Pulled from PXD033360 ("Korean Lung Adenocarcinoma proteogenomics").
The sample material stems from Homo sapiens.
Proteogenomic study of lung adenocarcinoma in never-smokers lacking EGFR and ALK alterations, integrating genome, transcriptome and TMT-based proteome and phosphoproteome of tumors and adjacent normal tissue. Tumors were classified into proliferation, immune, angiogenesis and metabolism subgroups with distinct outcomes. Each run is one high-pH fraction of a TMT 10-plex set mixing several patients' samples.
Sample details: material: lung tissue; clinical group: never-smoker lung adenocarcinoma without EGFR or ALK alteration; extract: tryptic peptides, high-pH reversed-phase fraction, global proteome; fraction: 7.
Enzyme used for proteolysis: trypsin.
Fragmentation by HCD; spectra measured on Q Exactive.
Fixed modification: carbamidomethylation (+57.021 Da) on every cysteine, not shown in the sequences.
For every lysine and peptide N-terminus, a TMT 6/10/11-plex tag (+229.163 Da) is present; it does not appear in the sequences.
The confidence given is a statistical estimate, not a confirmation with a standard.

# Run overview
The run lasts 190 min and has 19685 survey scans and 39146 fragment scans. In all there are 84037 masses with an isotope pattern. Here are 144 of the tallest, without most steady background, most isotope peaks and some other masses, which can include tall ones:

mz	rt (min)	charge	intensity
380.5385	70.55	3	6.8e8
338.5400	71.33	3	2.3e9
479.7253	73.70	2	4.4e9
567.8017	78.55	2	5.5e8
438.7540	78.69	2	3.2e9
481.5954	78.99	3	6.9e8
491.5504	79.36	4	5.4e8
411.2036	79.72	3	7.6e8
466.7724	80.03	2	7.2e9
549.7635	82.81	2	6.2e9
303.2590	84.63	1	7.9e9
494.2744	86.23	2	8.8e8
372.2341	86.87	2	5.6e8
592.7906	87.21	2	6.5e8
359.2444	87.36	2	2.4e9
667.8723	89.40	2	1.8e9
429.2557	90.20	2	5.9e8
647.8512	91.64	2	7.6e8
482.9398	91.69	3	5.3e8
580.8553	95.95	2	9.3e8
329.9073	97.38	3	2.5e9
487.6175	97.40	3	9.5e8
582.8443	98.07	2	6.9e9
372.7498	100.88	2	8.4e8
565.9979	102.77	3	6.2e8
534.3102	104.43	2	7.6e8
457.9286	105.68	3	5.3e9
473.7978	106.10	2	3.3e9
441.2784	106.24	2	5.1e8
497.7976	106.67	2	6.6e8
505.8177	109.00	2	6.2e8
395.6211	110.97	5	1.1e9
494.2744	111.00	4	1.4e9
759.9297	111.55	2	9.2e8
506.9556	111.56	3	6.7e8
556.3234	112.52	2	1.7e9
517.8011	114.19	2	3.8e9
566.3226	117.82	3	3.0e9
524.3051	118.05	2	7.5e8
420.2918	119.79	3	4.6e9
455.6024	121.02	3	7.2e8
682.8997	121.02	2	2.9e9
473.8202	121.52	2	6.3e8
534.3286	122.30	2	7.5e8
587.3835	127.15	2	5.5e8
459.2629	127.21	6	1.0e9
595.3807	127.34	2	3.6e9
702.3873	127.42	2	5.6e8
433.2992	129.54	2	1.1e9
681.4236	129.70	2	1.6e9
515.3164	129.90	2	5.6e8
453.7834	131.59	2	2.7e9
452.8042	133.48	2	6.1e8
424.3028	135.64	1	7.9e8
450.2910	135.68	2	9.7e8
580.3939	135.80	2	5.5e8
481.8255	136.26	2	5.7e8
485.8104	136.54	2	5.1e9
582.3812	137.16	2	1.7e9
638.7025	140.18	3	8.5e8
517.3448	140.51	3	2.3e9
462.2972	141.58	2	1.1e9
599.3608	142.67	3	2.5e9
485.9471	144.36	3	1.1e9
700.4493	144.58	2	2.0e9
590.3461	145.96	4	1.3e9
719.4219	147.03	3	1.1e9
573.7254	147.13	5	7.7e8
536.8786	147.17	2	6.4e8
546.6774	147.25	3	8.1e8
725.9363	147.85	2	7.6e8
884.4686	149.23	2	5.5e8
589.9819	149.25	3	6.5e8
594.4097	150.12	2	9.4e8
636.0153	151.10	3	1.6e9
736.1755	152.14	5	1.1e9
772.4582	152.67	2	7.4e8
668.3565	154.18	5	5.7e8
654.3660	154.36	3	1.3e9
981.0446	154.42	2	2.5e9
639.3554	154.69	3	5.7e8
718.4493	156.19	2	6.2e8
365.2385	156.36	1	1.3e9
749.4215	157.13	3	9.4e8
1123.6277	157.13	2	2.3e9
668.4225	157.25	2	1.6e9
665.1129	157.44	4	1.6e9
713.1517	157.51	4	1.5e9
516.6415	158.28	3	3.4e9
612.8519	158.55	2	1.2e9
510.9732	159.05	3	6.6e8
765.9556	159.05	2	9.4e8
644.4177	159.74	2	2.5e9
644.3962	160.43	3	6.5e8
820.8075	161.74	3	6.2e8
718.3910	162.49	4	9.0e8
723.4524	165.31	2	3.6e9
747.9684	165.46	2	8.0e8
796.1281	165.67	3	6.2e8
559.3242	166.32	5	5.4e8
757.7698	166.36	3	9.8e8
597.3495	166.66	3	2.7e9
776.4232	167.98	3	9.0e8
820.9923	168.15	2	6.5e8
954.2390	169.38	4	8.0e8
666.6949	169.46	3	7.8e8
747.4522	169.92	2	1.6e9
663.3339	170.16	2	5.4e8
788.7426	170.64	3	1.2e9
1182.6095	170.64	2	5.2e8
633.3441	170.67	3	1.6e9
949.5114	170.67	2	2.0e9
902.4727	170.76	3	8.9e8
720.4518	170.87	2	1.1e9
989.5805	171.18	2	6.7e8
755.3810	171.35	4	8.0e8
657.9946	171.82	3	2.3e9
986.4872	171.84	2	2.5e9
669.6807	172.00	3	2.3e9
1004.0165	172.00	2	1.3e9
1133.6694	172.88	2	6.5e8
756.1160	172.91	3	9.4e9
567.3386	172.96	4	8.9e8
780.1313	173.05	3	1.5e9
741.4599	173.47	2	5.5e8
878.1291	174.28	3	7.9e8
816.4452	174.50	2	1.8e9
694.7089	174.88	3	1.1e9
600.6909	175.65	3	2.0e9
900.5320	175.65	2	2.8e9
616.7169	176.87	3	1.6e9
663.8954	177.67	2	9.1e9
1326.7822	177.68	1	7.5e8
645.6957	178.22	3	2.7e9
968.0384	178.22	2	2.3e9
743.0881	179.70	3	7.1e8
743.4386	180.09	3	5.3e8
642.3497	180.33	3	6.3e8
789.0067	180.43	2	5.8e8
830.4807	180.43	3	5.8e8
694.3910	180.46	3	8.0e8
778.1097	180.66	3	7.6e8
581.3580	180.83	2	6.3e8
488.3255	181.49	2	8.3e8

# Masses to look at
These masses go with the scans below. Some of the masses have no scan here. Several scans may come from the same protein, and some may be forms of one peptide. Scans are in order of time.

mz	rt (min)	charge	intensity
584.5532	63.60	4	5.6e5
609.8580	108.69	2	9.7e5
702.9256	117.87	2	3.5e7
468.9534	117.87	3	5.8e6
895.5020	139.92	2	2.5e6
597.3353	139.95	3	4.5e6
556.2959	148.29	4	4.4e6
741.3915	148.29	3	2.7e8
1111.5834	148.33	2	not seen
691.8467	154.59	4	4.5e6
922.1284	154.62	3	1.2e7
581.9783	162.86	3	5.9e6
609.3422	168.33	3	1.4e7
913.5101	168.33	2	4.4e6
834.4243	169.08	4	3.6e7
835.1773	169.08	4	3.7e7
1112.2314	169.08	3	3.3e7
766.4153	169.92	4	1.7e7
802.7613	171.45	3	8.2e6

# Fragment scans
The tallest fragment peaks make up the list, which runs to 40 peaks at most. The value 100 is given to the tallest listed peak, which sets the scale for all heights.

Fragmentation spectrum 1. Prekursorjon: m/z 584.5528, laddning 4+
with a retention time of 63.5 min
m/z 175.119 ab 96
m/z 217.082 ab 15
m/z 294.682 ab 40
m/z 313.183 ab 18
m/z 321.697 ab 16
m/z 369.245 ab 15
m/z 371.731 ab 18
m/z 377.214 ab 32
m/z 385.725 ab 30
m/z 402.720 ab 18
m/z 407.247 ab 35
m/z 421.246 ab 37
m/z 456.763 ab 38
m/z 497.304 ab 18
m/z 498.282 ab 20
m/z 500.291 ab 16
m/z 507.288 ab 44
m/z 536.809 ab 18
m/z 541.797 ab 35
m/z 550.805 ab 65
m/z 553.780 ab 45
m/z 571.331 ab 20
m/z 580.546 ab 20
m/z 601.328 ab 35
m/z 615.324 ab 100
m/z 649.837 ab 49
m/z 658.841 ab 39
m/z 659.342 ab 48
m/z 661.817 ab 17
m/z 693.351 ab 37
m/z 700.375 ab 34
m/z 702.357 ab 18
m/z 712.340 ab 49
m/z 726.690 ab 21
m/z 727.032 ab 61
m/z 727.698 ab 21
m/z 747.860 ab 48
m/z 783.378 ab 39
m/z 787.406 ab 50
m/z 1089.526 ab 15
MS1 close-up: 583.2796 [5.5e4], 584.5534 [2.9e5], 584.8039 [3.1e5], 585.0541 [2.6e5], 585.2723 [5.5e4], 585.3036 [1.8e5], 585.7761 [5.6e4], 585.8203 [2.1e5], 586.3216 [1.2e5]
Likeliest peptide: RQQQAATSESSQSEASVRR, confident
Source protein: E3 ubiquitin-protein ligase HUWE1 (HUWE1, Q7Z6Z7)
Identified fragments:
- 175.119: y1
- 217.082: int(SE)
- 294.682: y5²⁺
- 313.183: b3-NH3²⁺
- 321.697: b3²⁺
- 377.214: b4-NH3²⁺
- 385.725: b4²⁺
- 402.720: y7²⁺
- 421.246: b5²⁺
- 456.763: b6²⁺
- 497.304: b2-NH3
- 498.282: b7-H2O²⁺
- 500.291: y4-NH3
- 507.288: b7²⁺
- 541.797: b8-H2O²⁺
- 550.805: b8²⁺
- 553.780: y10²⁺
- 571.331: y5-NH3
- 615.324: b9²⁺
- 649.837: b10-H2O²⁺
- 658.841: b10²⁺
- 659.342: b10²⁺ iso1
- 661.817: y12²⁺
- 693.351: b11-H2O²⁺
- 700.375: y6-NH3
- 702.357: b11²⁺
- 712.340: y13²⁺
- 747.860: y14²⁺
- 783.378: y15²⁺
- 787.406: y7-NH3
- 1089.526: y10-NH3

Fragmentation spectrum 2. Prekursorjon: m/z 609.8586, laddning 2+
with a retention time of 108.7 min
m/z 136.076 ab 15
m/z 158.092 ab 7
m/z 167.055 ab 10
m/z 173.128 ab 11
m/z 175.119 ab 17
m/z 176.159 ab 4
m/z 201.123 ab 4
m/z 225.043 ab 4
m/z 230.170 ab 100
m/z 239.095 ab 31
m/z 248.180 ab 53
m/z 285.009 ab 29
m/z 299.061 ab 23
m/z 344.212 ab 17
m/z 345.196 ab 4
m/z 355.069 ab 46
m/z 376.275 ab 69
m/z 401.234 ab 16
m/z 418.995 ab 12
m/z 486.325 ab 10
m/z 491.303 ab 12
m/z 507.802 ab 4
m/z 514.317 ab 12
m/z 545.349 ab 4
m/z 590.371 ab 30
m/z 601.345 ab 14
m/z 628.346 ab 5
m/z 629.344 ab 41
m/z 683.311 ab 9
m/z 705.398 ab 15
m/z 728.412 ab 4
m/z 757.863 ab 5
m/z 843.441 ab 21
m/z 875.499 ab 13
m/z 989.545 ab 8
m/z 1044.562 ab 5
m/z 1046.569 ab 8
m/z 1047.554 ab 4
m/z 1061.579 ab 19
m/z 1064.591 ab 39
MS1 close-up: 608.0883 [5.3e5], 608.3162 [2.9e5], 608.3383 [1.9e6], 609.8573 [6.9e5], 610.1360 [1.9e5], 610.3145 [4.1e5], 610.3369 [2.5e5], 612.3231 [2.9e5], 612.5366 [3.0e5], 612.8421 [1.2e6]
Likeliest peptide: NGIDVDK, confident
Source protein: Deoxynucleoside triphosphate triphosphohydrolase SAMHD1 (SAMHD1, Q9Y3Z3)
Identified fragments:
- 230.170: whole tag
- 344.212: b1
- 376.275: y1
- 401.234: b2
- 486.325: a3
- 491.303: y2
- 514.317: b3
- 590.371: y3
- 601.345: parent-NH3²⁺
- 629.344: b4
- 705.398: y4
- 728.412: b5
- 843.441: b6
- 875.499: y6

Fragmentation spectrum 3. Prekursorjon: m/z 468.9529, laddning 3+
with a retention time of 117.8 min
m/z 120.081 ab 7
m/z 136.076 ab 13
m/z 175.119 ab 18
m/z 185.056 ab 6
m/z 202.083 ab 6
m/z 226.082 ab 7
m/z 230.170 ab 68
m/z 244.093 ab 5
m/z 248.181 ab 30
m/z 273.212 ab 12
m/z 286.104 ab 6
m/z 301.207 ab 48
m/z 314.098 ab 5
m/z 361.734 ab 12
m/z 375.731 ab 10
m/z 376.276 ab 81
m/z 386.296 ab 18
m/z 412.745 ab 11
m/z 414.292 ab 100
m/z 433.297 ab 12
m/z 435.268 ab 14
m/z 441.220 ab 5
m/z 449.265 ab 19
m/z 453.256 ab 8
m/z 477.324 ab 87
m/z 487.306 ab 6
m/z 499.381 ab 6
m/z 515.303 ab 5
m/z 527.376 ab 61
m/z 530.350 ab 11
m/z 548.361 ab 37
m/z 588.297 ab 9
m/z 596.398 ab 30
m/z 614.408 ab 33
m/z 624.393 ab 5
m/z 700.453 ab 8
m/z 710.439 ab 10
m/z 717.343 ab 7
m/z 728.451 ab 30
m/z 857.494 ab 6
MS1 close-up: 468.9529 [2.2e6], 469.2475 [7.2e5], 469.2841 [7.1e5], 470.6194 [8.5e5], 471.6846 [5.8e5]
Likeliest peptide: AILSNEATK, confident
Source protein: Ubiquitin-like modifier-activating enzyme 6 (UBA6, A0AVT1)
Identified fragments:
- 202.083: int(SN)
- 226.082: int(NE-H2O)
- 230.170: whole tag
- 244.093: int(NE)
- 273.212: a1
- 301.207: b1
- 376.276: y1
- 386.296: a2
- 414.292: b2
- 477.324: y2
- 499.381: a3
- 527.376: b3
- 530.350: y3-H2O
- 548.361: y3
- 596.398: b4-H2O
- 614.408: b4
- 700.453: a5
- 710.439: b5-H2O
- 728.451: b5
- 857.494: b6

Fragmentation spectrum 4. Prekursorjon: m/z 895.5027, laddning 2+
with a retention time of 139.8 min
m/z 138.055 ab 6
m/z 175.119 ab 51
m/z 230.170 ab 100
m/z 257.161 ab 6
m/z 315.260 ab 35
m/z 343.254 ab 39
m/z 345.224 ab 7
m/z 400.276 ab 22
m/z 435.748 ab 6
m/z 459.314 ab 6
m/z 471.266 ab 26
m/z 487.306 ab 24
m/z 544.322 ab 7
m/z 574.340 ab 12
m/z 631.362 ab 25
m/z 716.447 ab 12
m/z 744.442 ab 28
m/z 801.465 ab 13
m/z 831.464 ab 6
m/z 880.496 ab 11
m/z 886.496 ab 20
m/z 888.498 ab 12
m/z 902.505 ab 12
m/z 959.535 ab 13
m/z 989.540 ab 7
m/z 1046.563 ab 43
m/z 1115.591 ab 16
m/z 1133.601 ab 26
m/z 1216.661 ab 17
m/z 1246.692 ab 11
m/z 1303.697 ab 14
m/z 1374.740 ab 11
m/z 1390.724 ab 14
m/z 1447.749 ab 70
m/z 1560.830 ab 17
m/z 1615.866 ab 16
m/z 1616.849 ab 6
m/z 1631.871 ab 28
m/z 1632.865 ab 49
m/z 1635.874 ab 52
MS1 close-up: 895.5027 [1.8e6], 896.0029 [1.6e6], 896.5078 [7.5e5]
Likeliest peptide: LGSSGLGSASSIQAAVR, confident
Source protein: E3 ubiquitin-protein ligase HUWE1 (HUWE1, Q7Z6Z7)
Identified fragments:
- 175.119: y1
- 230.170: whole tag
- 257.161: y2-NH3
- 315.260: a1
- 343.254: b1
- 345.224: y3
- 400.276: b2
- 459.314: a3
- 487.306: b3
- 544.322: y5
- 574.340: b4
- 631.362: b5
- 716.447: a6
- 744.442: b6
- 801.465: b7
- 831.464: y8
- 886.496: parent-H2O²⁺
- 888.498: b8
- 902.505: y9
- 959.535: b9
- 989.540: y10
- 1046.563: b10
- 1115.591: b11-H2O
- 1133.601: b11
- 1216.661: y13
- 1246.692: b12
- 1303.697: y14
- 1374.740: b13
- 1390.724: y15
- 1447.749: y16
- 1615.866: b16

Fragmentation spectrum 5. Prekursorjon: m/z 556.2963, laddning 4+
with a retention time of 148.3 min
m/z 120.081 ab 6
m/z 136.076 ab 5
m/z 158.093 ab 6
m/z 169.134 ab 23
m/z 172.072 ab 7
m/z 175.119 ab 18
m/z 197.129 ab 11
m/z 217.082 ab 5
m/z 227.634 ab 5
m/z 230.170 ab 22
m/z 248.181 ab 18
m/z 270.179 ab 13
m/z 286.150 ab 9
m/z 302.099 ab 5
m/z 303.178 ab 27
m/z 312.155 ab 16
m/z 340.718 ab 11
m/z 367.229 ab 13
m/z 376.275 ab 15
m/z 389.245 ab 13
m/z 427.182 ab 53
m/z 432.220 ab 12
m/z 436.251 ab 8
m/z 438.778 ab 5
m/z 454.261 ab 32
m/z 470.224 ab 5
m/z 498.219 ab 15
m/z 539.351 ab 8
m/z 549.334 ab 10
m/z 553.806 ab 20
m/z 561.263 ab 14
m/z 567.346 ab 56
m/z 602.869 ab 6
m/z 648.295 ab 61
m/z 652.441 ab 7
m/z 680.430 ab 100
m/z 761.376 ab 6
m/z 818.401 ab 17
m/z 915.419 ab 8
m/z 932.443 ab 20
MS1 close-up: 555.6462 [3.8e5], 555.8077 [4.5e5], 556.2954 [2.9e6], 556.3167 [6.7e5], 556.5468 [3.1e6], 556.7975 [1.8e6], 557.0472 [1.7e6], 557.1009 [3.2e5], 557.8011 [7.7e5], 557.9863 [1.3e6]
Likeliest peptide: HSLLPVDDAINGLSEEQR, confident
Source protein: Isovaleryl-CoA dehydrogenase, mitochondrial (IVD, P26440)
Identified fragments:
- 158.093: y1-NH3
- 169.134: int(PV-CO)
- 172.072: int(NG)
- 175.119: y1
- 197.129: int(PV)
- 217.082: int(SE)
- 227.634: b2²⁺
- 230.170: whole tag
- 286.150: y2-NH3
- 302.099: int(DDA)
- 303.178: y2
- 312.155: int(PVD)
- 340.718: b4²⁺
- 367.229: b1
- 389.245: b5²⁺
- 427.182: int(PVDD)
- 432.220: y3
- 436.251: b2-H2O
- 438.778: b6²⁺
- 454.261: b2
- 498.219: int(PVDDA)
- 539.351: a3
- 549.334: b3-H2O
- 553.806: b8²⁺
- 561.263: y4
- 567.346: b3
- 648.295: y5
- 680.430: b4
- 761.376: y6
- 818.401: y7
- 915.419: y8-NH3
- 932.443: y8

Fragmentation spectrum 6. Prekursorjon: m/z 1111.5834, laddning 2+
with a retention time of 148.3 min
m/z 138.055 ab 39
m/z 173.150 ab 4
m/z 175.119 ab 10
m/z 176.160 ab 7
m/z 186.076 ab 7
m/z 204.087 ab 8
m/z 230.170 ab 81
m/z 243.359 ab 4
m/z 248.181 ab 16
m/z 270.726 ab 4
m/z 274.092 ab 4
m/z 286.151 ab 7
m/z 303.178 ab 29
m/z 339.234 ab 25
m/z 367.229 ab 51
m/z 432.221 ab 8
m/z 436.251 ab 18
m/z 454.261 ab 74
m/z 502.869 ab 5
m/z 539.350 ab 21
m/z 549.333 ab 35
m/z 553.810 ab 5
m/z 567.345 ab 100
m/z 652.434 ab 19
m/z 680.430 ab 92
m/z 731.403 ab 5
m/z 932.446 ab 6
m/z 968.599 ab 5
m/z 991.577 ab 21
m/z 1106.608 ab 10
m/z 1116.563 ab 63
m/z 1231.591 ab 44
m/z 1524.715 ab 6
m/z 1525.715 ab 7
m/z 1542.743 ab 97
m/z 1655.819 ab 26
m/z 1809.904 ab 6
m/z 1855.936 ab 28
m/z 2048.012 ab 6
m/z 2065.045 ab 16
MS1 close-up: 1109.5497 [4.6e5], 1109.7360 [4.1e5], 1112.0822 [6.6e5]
Same neutral mass as scan 5, in a different charge state and at about the same time. Shared peaks include that scan's b1, b2, b3, b4, y1, y2, y3 and y8.
Likeliest peptide: HSLLPVDDAINGLSEEQR, confident
Source protein: Isovaleryl-CoA dehydrogenase, mitochondrial (IVD, P26440)
Identified fragments:
- 175.119: y1
- 230.170: whole tag
- 286.151: y2-NH3
- 303.178: y2
- 339.234: a1
- 367.229: b1
- 432.221: y3
- 436.251: b2-H2O
- 454.261: b2
- 539.350: a3
- 549.333: b3-H2O
- 567.345: b3
- 652.434: a4
- 680.430: b4
- 731.403: b12²⁺
- 932.446: y8
- 991.577: b7
- 1106.608: b8
- 1116.563: y10
- 1231.591: y11
- 1524.715: y14-H2O
- 1525.715: y14-NH3
- 1542.743: y14
- 1655.819: y15
- 1855.936: y17

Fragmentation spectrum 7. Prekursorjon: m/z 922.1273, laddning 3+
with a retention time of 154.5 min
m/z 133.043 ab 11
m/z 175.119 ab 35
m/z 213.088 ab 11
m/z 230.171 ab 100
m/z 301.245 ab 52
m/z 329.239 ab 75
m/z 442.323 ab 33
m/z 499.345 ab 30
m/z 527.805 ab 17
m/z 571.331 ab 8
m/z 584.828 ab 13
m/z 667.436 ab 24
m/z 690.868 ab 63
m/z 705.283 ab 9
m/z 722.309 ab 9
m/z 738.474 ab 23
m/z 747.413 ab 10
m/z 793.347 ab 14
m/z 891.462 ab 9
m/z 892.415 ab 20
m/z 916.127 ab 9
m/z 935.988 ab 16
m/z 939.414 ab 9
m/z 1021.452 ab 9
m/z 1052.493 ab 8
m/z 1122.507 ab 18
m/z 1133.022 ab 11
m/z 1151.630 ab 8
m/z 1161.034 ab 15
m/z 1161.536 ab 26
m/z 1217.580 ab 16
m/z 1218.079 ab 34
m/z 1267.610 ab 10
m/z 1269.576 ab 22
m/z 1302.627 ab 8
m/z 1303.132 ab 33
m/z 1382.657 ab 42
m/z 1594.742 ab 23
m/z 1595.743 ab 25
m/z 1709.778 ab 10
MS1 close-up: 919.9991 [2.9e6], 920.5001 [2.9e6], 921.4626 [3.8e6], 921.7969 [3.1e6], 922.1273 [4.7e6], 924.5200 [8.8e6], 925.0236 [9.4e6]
Likeliest peptide: VLGPAACRNPDIFTEVANCCIR via the M+2 peak, confident
Source protein: E3 ubiquitin-protein ligase HUWE1 (HUWE1, Q7Z6Z7)
Identified fragments:
- 133.043: imm. C(cam)
- 175.119: y1
- 213.088: int(PD)
- 230.171: whole tag
- 301.245: a1
- 329.239: b1
- 442.323: b2
- 499.345: b3
- 527.805: b8²⁺
- 584.828: b9²⁺
- 667.436: b5
- 690.868: b11²⁺
- 705.283: y5-NH3
- 722.309: y5
- 738.474: b6
- 747.413: b12²⁺
- 793.347: y6
- 892.415: y7
- 935.988: b15²⁺
- 1021.452: y8
- 1122.507: y9
- 1151.630: b9-NH3
- 1161.034: y20²⁺
- 1161.536: y20²⁺ iso1
- 1217.580: y21²⁺
- 1218.079: y21²⁺ iso1
- 1269.576: y10
- 1382.657: y11
- 1594.742: y13
- 1595.743: y13 iso1

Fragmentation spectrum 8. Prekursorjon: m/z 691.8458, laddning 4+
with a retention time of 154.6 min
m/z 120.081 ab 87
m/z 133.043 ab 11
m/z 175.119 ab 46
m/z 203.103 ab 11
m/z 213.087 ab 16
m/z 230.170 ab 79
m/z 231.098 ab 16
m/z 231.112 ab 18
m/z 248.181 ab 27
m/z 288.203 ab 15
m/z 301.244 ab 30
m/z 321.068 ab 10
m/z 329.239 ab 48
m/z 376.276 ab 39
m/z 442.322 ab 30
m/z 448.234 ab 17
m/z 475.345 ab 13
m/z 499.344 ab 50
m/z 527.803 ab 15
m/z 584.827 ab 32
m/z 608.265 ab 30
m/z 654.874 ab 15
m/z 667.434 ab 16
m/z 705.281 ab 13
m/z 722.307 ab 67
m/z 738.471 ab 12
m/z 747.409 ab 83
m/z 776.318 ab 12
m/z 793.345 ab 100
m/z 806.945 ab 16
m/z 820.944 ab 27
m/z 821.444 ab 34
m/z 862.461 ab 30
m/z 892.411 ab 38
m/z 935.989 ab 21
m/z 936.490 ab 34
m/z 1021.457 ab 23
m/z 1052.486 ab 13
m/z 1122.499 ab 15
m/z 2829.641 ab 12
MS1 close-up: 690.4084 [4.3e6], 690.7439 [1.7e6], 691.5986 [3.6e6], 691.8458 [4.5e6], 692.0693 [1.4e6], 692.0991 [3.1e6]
Likeliest peptide: VLGPAACRNPDIFTEVANCCIR via the M+2 peak, fairly confident
Source protein: E3 ubiquitin-protein ligase HUWE1 (HUWE1, Q7Z6Z7)
Identified fragments:
- 120.081: imm. F
- 133.043: imm. C(cam)
- 175.119: y1
- 203.103: int(TE-CO)
- 213.087: int(PD)
- 230.170: whole tag
- 231.098: int(TE)
- 288.203: y2
- 301.244: a1
- 321.068: int(CC)
- 329.239: b1
- 442.322: b2
- 448.234: y3
- 499.344: b3
- 527.803: b8²⁺
- 584.827: b9²⁺
- 608.265: y4
- 667.434: b5
- 705.281: y5-NH3
- 722.307: y5
- 738.471: b6
- 747.409: b12²⁺
- 776.318: y6-NH3
- 793.345: y6
- 820.944: b13²⁺
- 821.444: b13²⁺ iso1
- 862.461: b14-H2O²⁺
- 892.411: y7
- 935.989: b15²⁺
- 936.490: b15²⁺ iso1
- 1021.457: y8
- 1122.499: y9

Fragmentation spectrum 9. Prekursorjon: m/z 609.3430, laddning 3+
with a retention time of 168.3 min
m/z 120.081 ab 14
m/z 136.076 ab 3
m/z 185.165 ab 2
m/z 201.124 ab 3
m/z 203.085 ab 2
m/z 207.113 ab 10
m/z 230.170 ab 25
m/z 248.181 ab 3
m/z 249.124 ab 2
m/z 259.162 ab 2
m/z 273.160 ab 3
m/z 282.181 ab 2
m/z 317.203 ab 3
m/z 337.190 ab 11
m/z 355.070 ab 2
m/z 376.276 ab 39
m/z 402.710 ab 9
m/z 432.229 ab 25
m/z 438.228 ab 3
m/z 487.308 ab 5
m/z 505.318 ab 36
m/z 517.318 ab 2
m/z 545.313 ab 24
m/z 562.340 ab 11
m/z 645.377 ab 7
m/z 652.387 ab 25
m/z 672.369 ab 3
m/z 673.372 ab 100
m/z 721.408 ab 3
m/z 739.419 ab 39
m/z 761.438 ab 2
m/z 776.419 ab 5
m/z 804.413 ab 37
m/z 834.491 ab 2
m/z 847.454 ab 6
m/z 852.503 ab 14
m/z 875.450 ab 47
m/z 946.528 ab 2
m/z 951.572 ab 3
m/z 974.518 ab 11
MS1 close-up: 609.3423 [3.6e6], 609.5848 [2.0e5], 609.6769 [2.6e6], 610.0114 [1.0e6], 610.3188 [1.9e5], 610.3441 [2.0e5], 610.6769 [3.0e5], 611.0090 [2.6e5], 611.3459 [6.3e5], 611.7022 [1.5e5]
Likeliest peptide: SDLQMAVLSFEK, confident
Source protein: Ubiquitin-like modifier-activating enzyme 6 (UBA6, A0AVT1)
Identified fragments:
- 120.081: imm. F
- 201.124: int(LS)
- 203.085: int(MA)
- 230.170: whole tag
- 317.203: b1
- 376.276: y1
- 432.229: b2
- 487.308: y2-H2O
- 505.318: y2
- 517.318: a3
- 545.313: b3
- 645.377: a4
- 652.387: y3
- 673.372: b4
- 721.408: y4-H2O
- 739.419: y4
- 776.419: a5
- 804.413: b5
- 834.491: y5-H2O
- 847.454: a6
- 852.503: y5
- 875.450: b6
- 946.528: a7
- 951.572: y6
- 974.518: b7

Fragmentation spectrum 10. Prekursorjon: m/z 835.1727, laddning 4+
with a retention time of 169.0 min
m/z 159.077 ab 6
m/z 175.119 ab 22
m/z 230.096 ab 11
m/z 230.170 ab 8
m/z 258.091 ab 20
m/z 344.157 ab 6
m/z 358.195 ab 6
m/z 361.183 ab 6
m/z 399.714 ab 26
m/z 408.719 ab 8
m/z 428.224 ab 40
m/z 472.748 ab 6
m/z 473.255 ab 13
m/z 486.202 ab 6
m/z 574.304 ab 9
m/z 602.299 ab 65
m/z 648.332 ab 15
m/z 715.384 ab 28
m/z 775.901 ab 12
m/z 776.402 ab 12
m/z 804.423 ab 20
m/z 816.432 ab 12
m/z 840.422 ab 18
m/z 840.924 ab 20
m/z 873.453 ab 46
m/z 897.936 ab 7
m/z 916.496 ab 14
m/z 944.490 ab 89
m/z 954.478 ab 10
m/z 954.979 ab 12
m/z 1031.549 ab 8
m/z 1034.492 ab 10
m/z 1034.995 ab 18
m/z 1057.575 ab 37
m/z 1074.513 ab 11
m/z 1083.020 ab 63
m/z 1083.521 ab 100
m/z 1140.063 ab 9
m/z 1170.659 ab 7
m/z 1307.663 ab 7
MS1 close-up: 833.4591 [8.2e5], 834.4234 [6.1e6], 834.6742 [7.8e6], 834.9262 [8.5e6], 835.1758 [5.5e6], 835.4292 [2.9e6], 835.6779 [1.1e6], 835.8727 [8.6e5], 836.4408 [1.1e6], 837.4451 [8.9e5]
Likeliest peptide: ENEITGALLPCLDESRFENLGVSSLGER via the M+3 peak, fairly confident
Source protein: Deoxynucleoside triphosphate triphosphohydrolase SAMHD1 (SAMHD1, Q9Y3Z3)
Identified fragments:
- 159.077: int(TG)
- 175.119: y1
- 230.096: int(PC-CO)
- 230.170: whole tag
- 258.091: int(PC)
- 344.157: y3-NH3
- 361.183: y3
- 473.255: b2
- 486.202: int(PCLD)
- 574.304: a3
- 602.299: b3
- 648.332: y6
- 715.384: b4
- 775.901: y14²⁺
- 776.402: y14²⁺ iso1
- 804.423: y8
- 816.432: b5
- 840.422: y15²⁺
- 840.924: y15²⁺ iso1
- 873.453: b6
- 897.936: y16²⁺
- 916.496: a7
- 944.490: b7
- 954.478: y17²⁺
- 954.979: y17²⁺ iso1
- 1031.549: y10
- 1034.492: y18²⁺
- 1034.995: y18²⁺ iso1
- 1057.575: b8
- 1074.513: y19-NH3²⁺
- 1083.020: y19²⁺
- 1083.521: y19²⁺ iso1
- 1170.659: b9
- 1307.663: y12

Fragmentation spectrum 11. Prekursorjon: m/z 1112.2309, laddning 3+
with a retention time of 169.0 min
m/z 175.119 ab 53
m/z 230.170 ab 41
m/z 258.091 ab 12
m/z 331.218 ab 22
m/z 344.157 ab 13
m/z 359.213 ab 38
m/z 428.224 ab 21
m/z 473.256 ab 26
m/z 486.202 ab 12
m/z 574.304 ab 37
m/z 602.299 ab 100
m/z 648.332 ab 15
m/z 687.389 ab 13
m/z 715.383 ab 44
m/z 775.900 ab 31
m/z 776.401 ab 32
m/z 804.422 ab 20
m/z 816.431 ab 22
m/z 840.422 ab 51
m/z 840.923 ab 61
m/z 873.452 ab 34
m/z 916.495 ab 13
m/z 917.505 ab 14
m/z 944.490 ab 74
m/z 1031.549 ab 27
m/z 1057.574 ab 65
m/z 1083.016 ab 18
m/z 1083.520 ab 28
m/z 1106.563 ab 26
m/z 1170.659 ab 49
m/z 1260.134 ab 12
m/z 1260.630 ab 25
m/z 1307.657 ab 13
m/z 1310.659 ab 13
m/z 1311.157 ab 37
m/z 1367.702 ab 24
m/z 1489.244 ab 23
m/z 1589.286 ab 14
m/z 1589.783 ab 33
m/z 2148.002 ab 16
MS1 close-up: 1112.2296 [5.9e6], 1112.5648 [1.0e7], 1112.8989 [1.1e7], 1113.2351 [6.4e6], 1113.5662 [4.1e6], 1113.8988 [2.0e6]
Likeliest peptide: ENEITGALLPCLDESRFENLGVSSLGER, confident
Source protein: Deoxynucleoside triphosphate triphosphohydrolase SAMHD1 (SAMHD1, Q9Y3Z3)
Identified fragments:
- 175.119: y1
- 230.170: whole tag
- 258.091: int(PC)
- 331.218: a1
- 344.157: y3-NH3
- 359.213: b1
- 473.256: b2
- 486.202: int(PCLD)
- 574.304: a3
- 602.299: b3
- 648.332: y6
- 687.389: a4
- 715.383: b4
- 775.900: y14²⁺
- 776.401: y14²⁺ iso1
- 804.422: y8
- 816.431: b5
- 840.422: y15²⁺
- 840.923: y15²⁺ iso1
- 873.452: b6
- 916.495: a7
- 917.505: y9
- 944.490: b7
- 1031.549: y10
- 1057.574: b8
- 1083.016: y19²⁺
- 1083.520: y19²⁺ iso1
- 1106.563: parent-NH3³⁺
- 1170.659: b9
- 1260.134: y23²⁺
- 1260.630: y23²⁺ iso1
- 1307.657: y12
- 1310.659: y24²⁺
- 1311.157: y24²⁺ iso1
- 2148.002: y19-NH3

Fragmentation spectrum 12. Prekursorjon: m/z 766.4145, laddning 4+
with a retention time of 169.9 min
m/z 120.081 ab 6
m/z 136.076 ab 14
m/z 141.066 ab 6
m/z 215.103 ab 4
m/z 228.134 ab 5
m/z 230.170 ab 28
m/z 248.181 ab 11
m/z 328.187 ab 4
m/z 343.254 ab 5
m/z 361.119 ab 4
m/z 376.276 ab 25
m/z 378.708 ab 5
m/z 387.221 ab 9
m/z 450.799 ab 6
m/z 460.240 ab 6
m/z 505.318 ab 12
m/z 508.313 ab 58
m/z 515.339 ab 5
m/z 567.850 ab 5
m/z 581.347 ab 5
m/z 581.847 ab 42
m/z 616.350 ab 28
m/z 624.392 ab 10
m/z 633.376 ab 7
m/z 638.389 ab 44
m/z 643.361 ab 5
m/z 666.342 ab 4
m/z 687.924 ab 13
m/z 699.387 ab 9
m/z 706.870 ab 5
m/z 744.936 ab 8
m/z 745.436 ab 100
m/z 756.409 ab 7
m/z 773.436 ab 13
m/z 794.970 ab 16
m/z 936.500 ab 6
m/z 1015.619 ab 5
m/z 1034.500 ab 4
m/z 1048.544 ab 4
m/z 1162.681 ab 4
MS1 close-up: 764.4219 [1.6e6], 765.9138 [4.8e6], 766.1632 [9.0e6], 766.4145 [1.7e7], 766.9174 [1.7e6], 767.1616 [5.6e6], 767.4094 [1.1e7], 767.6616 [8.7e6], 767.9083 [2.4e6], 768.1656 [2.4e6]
Likeliest peptide: LKAEDFIVDVINM(+15.99)DYGMQEK via the M+1 peak, tentative; LKAEDFIVDVINMDYGM(+15.99)QEK via the M+1 peak, tentative
Source protein: Deoxynucleoside triphosphate triphosphohydrolase SAMHD1 (SAMHD1, Q9Y3Z3)
Identified fragments for the leading candidate:
- 120.081: imm. F
- 136.076: imm. Y
- 215.103: int(VD)
- 228.134: int(IN)
- 230.170: whole tag
- 328.187: int(IVD)
- 343.254: b1
- 376.276: y1
- 450.799: b4²⁺
- 505.318: y2
- 508.313: b5²⁺
- 581.847: b6²⁺
- 616.350: y3-NH3
- 633.376: y3
- 638.389: b7²⁺
- 687.924: b8²⁺
- 745.436: b9²⁺
- 794.970: b10²⁺
- 1015.619: b5
- 1162.681: b6

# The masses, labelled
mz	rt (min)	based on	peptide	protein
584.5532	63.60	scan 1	RQQQAATSESSQSEASVRR	HUWE1
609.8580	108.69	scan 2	NGIDVDK	SAMHD1
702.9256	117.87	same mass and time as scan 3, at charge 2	AILSNEATK	UBA6
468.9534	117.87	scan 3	AILSNEATK	UBA6
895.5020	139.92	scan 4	LGSSGLGSASSIQAAVR	HUWE1
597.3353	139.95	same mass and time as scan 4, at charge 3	LGSSGLGSASSIQAAVR	HUWE1
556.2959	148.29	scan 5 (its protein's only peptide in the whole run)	HSLLPVDDAINGLSEEQR	IVD (rests on one peptide)
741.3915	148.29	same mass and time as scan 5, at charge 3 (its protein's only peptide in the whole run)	HSLLPVDDAINGLSEEQR	IVD (rests on one peptide)
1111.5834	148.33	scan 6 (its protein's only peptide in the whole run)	HSLLPVDDAINGLSEEQR	IVD (rests on one peptide)
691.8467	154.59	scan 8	VLGPAACRNPDIFTEVANCCIR via the M+2 peak	HUWE1
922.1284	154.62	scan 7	VLGPAACRNPDIFTEVANCCIR via the M+2 peak	HUWE1
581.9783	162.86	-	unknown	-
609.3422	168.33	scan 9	SDLQMAVLSFEK	UBA6
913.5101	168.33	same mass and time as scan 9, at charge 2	SDLQMAVLSFEK	UBA6
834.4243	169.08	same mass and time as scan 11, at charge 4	ENEITGALLPCLDESRFENLGVSSLGER	SAMHD1
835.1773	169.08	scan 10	ENEITGALLPCLDESRFENLGVSSLGER via the M+3 peak	SAMHD1
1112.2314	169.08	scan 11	ENEITGALLPCLDESRFENLGVSSLGER	SAMHD1
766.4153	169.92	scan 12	LKAEDFIVDVINM(+15.99)DYGMQEK via the M+1 peak (site uncertain)	SAMHD1
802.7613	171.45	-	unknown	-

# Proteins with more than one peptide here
- Scans 1, 4, 7 and 8: 3 peptides of E3 ubiquitin-protein ligase HUWE1 (HUWE1, Q7Z6Z7). These scans cover residues 1873-1894, 3750-3766 and 3787-3805 of its 4374 residues.
- Scans 2, 10, 11 and 12: 3 peptides of Deoxynucleoside triphosphate triphosphohydrolase SAMHD1 (SAMHD1, Q9Y3Z3). These scans cover residues 70-97, 306-312 and 493-512 of its 626 residues.
- Scans 3 and 9: 2 peptides of Ubiquitin-like modifier-activating enzyme 6 (UBA6, A0AVT1). These scans cover residues 831-851 of its 1052 residues.